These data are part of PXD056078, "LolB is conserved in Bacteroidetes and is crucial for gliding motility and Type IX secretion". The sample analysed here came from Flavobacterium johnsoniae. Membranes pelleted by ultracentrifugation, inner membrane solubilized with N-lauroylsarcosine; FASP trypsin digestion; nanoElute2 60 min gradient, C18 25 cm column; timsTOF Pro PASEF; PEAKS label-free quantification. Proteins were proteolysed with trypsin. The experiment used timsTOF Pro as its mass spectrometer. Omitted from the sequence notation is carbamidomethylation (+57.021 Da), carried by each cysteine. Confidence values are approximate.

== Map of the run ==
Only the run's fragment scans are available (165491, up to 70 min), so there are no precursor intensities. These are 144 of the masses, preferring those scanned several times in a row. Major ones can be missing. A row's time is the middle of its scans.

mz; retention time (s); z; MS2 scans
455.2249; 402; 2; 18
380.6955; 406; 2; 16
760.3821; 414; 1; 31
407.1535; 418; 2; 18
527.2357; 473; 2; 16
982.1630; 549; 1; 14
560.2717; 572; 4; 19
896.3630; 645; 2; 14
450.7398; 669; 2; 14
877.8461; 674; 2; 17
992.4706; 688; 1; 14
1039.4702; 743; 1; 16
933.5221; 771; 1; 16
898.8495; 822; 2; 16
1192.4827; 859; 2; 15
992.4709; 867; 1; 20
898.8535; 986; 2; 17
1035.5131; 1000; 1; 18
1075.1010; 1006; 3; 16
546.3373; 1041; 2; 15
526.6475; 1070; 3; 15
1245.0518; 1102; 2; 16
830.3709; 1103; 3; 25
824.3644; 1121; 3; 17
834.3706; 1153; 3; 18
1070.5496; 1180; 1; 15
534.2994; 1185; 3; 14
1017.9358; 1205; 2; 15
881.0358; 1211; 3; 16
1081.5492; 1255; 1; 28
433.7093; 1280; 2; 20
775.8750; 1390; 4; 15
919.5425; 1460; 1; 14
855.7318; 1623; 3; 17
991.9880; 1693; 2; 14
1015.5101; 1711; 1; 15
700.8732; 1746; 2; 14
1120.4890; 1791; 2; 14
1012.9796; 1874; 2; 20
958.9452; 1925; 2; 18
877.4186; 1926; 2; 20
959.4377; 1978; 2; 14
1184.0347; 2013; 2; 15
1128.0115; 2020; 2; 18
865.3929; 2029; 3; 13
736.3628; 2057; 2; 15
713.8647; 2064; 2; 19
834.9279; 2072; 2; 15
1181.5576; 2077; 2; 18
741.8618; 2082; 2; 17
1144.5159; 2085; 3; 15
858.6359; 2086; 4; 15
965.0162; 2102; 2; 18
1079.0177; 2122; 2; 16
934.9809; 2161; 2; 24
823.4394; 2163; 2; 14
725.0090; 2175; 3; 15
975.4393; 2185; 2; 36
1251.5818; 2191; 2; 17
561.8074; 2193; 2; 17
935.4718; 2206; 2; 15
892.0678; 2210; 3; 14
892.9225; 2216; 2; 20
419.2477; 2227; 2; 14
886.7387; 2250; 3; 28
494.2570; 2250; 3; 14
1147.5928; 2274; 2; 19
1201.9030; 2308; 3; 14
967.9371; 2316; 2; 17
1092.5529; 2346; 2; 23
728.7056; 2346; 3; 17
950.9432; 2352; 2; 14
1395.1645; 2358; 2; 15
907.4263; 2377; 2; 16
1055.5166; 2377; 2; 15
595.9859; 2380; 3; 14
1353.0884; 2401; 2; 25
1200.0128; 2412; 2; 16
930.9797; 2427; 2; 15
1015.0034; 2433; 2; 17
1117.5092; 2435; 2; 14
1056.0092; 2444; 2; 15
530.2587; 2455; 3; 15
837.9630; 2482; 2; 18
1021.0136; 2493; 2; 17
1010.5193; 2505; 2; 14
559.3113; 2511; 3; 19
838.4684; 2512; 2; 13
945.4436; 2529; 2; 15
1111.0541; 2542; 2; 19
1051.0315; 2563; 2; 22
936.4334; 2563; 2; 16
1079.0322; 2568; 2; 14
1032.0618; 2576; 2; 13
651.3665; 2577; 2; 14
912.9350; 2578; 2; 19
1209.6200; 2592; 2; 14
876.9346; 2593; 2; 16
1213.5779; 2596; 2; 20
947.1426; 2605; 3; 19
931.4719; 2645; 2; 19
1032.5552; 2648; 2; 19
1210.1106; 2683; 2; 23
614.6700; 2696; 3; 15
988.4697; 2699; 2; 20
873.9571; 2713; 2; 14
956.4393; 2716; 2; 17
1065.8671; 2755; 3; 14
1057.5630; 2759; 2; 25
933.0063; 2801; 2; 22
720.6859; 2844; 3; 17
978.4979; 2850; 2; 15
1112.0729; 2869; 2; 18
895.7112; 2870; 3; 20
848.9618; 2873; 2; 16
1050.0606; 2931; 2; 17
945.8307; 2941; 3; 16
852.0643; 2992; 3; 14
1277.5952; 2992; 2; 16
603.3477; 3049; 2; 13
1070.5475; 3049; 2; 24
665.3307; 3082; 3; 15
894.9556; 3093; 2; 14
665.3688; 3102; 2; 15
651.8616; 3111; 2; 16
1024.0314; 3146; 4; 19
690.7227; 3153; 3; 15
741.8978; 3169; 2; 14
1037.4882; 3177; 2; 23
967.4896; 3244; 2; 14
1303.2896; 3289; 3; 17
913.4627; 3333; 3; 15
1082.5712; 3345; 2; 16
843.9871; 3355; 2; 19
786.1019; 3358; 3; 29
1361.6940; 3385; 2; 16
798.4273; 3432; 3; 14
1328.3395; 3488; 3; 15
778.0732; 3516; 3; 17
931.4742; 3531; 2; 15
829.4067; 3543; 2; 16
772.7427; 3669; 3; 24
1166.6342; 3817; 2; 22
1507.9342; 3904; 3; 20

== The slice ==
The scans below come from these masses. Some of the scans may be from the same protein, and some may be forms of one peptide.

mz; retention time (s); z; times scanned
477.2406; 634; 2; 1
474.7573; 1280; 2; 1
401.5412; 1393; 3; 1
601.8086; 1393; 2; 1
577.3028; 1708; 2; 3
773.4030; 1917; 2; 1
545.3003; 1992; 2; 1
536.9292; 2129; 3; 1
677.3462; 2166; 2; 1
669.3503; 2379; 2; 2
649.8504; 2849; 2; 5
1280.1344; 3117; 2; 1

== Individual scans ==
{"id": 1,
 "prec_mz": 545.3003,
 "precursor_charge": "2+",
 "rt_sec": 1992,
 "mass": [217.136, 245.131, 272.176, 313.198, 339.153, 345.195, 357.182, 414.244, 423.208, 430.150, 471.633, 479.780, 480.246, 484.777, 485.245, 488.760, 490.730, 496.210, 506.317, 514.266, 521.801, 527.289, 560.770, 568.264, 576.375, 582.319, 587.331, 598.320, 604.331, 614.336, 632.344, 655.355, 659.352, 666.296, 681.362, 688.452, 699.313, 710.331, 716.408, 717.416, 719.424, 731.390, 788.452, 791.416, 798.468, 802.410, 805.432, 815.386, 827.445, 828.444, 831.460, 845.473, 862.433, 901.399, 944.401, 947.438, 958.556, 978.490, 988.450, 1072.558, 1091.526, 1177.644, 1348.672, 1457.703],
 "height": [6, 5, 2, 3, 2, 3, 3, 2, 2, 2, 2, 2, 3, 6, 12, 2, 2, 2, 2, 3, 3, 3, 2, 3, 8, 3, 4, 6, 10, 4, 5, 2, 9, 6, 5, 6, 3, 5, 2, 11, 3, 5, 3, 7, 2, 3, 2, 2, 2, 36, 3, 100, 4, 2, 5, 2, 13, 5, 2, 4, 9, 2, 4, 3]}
What each peak is:
604.33 y5
717.42 y6 +I
788.45 y7 +A
845.47 y8 +G
958.56 y9 +I
479.78 y9^2
245.13 b2 +MI
614.34 b6
828.44 y8-NH3
217.14 a2
Peptide matches: {"MIGAIQDITK": "near certain, 99%"}
Protein: histidine kinase (SAMN05444388_102512, A0A1M6WU72)

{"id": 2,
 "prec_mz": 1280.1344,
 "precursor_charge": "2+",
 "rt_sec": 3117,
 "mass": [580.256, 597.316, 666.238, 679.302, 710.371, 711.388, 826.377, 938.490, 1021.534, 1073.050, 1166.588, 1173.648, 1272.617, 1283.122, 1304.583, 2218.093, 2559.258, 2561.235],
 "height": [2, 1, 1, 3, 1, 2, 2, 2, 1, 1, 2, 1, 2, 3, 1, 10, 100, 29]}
What each peak is:
679.30 y5
826.38 y6 +F
2218.09 y19
710.37 b7
2559.26 precursor
Peptide matches: {"NNIPTGLQVGVYNLSYFPDEYR": "toss-up, 60%"}
Protein: Butirosin biosynthesis protein H, N-terminal (SAMN05444388_101851, A0A1M6PZD4), if the peptide is right

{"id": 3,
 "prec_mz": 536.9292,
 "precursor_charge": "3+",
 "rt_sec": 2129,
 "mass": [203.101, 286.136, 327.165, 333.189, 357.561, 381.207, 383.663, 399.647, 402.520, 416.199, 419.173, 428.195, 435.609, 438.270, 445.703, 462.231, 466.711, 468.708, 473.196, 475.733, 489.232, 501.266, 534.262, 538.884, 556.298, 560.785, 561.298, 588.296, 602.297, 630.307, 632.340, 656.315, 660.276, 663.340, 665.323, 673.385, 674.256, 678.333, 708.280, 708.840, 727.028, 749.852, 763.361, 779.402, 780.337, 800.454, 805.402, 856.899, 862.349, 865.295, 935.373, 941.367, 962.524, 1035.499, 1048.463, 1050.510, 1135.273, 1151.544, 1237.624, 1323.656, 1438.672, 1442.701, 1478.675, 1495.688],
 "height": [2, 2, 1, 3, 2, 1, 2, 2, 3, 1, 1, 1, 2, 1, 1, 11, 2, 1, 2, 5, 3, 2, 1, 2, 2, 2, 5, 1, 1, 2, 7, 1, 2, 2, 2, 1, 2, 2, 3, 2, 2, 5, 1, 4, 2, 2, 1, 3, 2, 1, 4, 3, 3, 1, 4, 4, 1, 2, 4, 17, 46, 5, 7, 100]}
What each peak is:
333.19 y3 +ASR
462.23 y4 +E
561.30 y5 +V
632.34 y6 +A
779.40 y7 +F
1323.66 y11
1438.67 y12 +D
1495.69 y13 +G
286.14 b3 +IGD
489.23 b8^2
381.21 y7-H2O^2
1478.68 y13-NH3
665.32 b12-H2O^2
708.84 b13-H2O^2
Peptide matches: {"IGDSWRDFAVEASR": "near certain, 99%"}
Protein: Butirosin biosynthesis protein H, N-terminal (SAMN05444388_101851, A0A1M6PZD4)

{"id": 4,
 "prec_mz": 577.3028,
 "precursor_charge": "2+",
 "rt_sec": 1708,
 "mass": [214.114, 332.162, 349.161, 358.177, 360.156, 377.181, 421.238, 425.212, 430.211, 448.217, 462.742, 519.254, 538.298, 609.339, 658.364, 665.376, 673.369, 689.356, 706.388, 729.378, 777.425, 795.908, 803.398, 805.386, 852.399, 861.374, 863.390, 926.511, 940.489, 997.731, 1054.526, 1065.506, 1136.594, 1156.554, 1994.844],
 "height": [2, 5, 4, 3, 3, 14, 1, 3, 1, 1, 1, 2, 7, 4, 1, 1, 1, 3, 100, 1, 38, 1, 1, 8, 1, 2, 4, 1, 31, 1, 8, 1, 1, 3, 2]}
What each peak is:
425.21 y3 +SYR
538.30 y4 +I
609.34 y5 +A
706.39 y6 +P
777.43 y7 +A
940.49 y8 +Y
1054.53 y9 +N
377.18 b3 +VNY
448.22 b4 +A
689.36 y6-NH3
519.25 y9-NH3^2
360.16 b3-NH3
430.21 b4-H2O
332.16 int. YAP
Peptide matches: {"VNYAPAISYR": "near certain, 99%"}
Protein: Butirosin biosynthesis protein H, N-terminal (SAMN05444388_101851, A0A1M6PZD4)

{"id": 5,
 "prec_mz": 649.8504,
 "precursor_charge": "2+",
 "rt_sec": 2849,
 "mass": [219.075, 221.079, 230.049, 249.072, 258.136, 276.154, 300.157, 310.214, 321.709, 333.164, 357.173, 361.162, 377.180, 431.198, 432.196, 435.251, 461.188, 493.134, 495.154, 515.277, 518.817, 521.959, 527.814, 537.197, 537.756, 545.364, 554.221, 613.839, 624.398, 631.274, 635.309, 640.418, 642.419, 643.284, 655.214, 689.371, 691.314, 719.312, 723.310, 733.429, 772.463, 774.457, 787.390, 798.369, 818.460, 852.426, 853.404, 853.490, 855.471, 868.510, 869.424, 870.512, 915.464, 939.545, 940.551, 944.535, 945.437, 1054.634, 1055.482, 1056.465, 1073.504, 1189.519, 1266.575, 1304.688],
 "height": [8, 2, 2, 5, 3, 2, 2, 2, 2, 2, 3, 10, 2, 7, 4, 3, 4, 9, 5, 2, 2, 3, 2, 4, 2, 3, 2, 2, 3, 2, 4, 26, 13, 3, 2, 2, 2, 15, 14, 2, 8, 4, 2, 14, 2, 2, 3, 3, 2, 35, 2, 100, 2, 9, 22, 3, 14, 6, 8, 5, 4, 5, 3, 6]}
What each peak is:
640.42 y6
868.51 y8 +PM
939.55 y9 +A
431.20 b4
869.42 b8
Peptide matches: {"DMLAPMPIVGVR": "very likely, 90%"}
Protein: Butirosin biosynthesis protein H, N-terminal (SAMN05444388_101851, A0A1M6PZD4)

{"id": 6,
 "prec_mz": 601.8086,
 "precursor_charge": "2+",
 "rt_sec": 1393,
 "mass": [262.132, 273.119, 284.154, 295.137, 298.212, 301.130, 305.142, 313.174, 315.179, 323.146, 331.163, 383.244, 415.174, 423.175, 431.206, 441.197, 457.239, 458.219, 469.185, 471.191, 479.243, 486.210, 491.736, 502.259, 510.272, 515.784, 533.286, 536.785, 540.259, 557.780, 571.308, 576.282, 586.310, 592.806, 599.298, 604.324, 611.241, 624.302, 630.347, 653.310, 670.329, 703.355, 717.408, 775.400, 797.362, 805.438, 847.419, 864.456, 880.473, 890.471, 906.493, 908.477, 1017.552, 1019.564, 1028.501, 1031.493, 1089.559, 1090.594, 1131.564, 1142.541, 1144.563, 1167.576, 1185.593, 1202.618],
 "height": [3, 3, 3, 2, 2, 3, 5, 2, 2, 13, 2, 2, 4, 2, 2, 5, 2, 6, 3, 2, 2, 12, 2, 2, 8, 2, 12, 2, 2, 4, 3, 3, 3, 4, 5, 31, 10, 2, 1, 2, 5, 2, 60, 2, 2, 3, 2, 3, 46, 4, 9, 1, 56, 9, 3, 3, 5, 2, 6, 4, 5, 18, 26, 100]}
What each peak is:
533.29 y4
604.32 y5 +A
717.41 y6 +L
880.47 y7 +Y
1131.56 y9 +NH
323.15 b3 +ANH
486.21 b4 +Y
599.30 b5 +L
670.33 b6 +A
1028.50 b9 +QMV
557.78 y9-NH3^2
469.19 b4-NH3
653.31 b6-NH3
592.81 precursor-H2O^2
1202.62 precursor
415.17 int. NHY
Peptide matches: {"ANHYLAQMVR": "near certain, 99%"}
Protein: Butirosin biosynthesis protein H, N-terminal (SAMN05444388_101851, A0A1M6PZD4)

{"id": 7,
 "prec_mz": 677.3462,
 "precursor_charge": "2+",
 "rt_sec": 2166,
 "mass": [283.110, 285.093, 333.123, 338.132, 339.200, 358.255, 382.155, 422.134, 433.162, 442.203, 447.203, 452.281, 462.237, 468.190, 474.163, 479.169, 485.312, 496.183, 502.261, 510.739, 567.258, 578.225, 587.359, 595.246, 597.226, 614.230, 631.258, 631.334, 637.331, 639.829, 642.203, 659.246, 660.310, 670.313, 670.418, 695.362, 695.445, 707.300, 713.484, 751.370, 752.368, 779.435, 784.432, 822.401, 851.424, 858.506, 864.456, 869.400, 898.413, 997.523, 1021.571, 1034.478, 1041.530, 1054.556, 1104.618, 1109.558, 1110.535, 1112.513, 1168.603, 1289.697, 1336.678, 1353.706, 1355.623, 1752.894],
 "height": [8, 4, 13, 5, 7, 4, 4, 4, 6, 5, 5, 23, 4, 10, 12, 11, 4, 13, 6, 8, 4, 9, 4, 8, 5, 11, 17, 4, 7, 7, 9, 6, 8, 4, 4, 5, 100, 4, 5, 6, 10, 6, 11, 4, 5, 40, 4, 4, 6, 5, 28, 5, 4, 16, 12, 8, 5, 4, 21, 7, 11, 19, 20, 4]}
What each peak is:
485.31 y4
695.45 y6 +PI
858.51 y7 +Y
1021.57 y8 +Y
1168.60 y9 +M[+15.9949]
333.12 b3 +GQM[+15.9949]
496.18 b4 +Y
659.25 b5 +Y
869.40 b7 +PI
1110.54 b9 +QI
479.17 b4-NH3
468.19 a4
631.26 a5
339.20 int. PIQ
Peptide matches: {"GQM[+15.9949]YYPIQIPK": "near certain, 99%"}
Protein: Butirosin biosynthesis protein H, N-terminal (SAMN05444388_101851, A0A1M6PZD4)

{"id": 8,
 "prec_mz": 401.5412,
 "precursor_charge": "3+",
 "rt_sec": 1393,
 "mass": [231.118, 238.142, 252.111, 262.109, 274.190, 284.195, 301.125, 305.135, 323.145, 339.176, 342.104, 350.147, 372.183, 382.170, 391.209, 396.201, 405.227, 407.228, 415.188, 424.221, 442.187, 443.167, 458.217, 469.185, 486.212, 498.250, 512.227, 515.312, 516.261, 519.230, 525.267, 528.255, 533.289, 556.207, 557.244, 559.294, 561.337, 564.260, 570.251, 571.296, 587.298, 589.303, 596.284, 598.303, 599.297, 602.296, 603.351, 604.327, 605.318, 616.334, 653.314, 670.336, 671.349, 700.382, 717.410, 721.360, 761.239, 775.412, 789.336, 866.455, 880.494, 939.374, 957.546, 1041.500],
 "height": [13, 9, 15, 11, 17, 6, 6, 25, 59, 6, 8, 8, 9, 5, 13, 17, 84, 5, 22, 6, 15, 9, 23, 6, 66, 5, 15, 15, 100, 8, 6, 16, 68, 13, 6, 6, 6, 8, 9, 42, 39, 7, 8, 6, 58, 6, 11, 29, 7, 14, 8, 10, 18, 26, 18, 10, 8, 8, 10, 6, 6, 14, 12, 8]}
The same neutral mass as scan 6, in a different charge state and at about the same time. Recurring here: scan 6's b3, b4, b5, b6, y4, y5 and y6.
What each peak is:
274.19 y2 +VR
405.23 y3 +M
533.29 y4 +Q
604.33 y5 +A
717.41 y6 +L
323.15 b3 +ANH
486.21 b4 +Y
599.30 b5 +L
670.34 b6 +A
516.26 y4-NH3
587.30 y5-NH3
700.38 y6-NH3
305.14 b3-H2O
469.19 b4-NH3
653.31 b6-NH3
458.22 a4
231.12 int. MV
252.11 int. NH
528.26 int. NHYL
Peptide matches: {"ANHYLAQMVR": "near certain, 99%"}
Protein: Butirosin biosynthesis protein H, N-terminal (SAMN05444388_101851, A0A1M6PZD4)

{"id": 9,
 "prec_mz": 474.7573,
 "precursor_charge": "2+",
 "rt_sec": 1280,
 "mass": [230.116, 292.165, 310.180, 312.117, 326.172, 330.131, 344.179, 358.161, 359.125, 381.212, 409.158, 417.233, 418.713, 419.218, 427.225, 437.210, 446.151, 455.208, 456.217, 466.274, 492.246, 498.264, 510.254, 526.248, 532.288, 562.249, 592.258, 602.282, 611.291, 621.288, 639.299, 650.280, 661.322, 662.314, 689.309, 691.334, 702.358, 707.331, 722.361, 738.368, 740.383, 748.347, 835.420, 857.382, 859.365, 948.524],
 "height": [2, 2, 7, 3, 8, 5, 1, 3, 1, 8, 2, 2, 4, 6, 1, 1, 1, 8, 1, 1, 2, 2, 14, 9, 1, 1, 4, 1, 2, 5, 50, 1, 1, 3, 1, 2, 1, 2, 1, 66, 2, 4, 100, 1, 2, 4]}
What each peak is: -
Peptide matches: none found

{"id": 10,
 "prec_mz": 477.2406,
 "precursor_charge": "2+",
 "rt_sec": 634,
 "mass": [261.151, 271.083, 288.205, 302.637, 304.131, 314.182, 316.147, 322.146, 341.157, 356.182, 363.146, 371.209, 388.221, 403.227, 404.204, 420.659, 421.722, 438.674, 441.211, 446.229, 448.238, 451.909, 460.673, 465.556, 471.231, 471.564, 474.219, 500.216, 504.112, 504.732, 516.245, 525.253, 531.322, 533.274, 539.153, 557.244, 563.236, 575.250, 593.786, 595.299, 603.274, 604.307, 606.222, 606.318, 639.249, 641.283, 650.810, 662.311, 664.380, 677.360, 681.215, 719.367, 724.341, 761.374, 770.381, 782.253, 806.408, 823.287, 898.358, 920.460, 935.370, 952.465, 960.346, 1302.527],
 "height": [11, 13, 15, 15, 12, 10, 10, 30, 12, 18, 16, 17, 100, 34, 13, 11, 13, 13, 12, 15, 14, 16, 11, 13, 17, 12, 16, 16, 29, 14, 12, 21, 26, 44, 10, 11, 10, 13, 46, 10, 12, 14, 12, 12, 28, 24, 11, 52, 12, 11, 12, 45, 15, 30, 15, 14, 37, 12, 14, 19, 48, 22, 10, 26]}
What each peak is:
261.15 y2 +NK
446.23 y4 +NA
533.27 y5 +S
719.37 y7 +SV
806.41 y8 +S
322.15 b3 +FSS
314.18 y3-H2O
516.25 y5-NH3
304.13 b3-H2O
Peptide matches: {"FSSVSNANK": "near certain, 99%"}
Protein: Butirosin biosynthesis protein H, N-terminal (SAMN05444388_101851, A0A1M6PZD4)

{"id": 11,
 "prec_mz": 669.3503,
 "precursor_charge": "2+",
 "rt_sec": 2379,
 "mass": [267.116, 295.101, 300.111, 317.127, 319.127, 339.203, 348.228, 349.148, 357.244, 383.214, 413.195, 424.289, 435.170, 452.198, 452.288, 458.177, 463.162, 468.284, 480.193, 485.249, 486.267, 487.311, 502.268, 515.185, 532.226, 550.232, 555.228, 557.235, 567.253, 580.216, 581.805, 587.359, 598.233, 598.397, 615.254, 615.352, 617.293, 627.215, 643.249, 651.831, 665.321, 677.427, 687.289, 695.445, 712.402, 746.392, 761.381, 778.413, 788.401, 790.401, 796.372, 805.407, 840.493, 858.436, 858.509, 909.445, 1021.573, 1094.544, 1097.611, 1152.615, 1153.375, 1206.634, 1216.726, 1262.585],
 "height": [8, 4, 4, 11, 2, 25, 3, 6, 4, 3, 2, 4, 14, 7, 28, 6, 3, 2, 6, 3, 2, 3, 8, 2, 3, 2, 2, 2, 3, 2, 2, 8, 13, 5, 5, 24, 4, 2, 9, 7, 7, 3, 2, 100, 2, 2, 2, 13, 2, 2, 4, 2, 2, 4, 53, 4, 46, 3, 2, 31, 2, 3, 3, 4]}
Relative to scan 7, the neutral mass is about 15.99 Da lighter. Shared peaks include that scan's y6, y7 and y8. Shifted by that mass: scan 7's b3 to 317.13, b4 to 480.19, b5 to 643.25, b9 to 1094.54, y9 to 1152.62.
What each peak is:
357.24 y3 +IPK
598.40 y5 +IQ
695.45 y6 +P
348.23 y6^2
858.51 y7 +Y
1021.57 y8 +Y
1152.62 y9 +M
317.13 b3 +GQM
480.19 b4 +Y
643.25 b5 +Y
1094.54 b9
468.28 y4-NH3
463.16 b4-NH3
452.20 a4
339.20 int. PIQ
452.29 int. PIQI
458.18 int. MYY
502.27 int. YPIQ
555.23 int. MYYP
Peptide matches: {"GQMYYPIQIPK": "near certain, 99%"}
Protein: Butirosin biosynthesis protein H, N-terminal (SAMN05444388_101851, A0A1M6PZD4)

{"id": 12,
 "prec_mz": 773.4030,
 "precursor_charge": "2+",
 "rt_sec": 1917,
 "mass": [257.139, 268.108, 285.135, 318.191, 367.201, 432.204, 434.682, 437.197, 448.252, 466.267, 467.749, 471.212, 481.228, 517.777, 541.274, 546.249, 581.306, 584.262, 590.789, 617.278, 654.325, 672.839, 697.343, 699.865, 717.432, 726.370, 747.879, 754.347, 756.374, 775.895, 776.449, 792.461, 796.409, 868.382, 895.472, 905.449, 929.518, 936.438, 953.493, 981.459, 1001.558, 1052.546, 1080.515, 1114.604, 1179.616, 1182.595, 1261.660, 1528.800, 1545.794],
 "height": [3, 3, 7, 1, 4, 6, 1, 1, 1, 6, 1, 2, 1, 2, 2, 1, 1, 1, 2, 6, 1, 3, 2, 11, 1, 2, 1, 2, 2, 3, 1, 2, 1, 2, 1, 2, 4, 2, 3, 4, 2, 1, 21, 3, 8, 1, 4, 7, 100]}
What each peak is:
367.20 y3 +YGK
466.27 y4 +V
792.46 y7 +NLV
929.52 y8 +H
1114.60 y10 +NA
1261.66 y11 +F
699.87 y12^2 +H
285.14 b2 +FH
432.20 b3 +F
546.25 b4 +N
617.28 b5 +A
754.35 b6 +H
868.38 b7 +N
981.46 b8 +L
1179.62 b10 +VV
581.31 b10-H2O^2
257.14 a2
1545.79 precursor
Peptide matches: {"FHFNAHNLVVYGK": "near certain, 99%"}
Protein: Butirosin biosynthesis protein H, N-terminal (SAMN05444388_101851, A0A1M6PZD4)

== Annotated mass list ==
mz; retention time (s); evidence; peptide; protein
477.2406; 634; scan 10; FSSVSNANK; Butirosin biosynthesis protein H, N-terminal (A0A1M6PZD4)
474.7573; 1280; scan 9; unassigned; -
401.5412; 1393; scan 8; ANHYLAQMVR; Butirosin biosynthesis protein H, N-terminal (A0A1M6PZD4)
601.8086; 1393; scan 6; ANHYLAQMVR; Butirosin biosynthesis protein H, N-terminal (A0A1M6PZD4)
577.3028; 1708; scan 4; VNYAPAISYR; Butirosin biosynthesis protein H, N-terminal (A0A1M6PZD4)
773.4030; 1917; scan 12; FHFNAHNLVVYGK; Butirosin biosynthesis protein H, N-terminal (A0A1M6PZD4)
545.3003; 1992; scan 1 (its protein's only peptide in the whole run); MIGAIQDITK; histidine kinase (A0A1M6WU72) (rests on one peptide)
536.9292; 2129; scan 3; IGDSWRDFAVEASR; Butirosin biosynthesis protein H, N-terminal (A0A1M6PZD4)
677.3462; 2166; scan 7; GQM[+15.9949]YYPIQIPK; Butirosin biosynthesis protein H, N-terminal (A0A1M6PZD4)
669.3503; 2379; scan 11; GQMYYPIQIPK; Butirosin biosynthesis protein H, N-terminal (A0A1M6PZD4)
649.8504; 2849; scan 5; DMLAPMPIVGVR; Butirosin biosynthesis protein H, N-terminal (A0A1M6PZD4)
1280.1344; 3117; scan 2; NNIPTGLQVGVYNLSYFPDEYR (uncertain); Butirosin biosynthesis protein H, N-terminal (A0A1M6PZD4), if the peptide is right

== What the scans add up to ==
- Scans 3, 4, 5, 6, 7, 8, 10, 11 and 12: 7 peptides of Butirosin biosynthesis protein H, N-terminal (SAMN05444388_101851, A0A1M6PZD4). These scans cover residues 51-60, 83-91, 121-133, 170-180, 198-209, 230-239 and 281-294 of its 332 residues. Scan 2 may belong here too.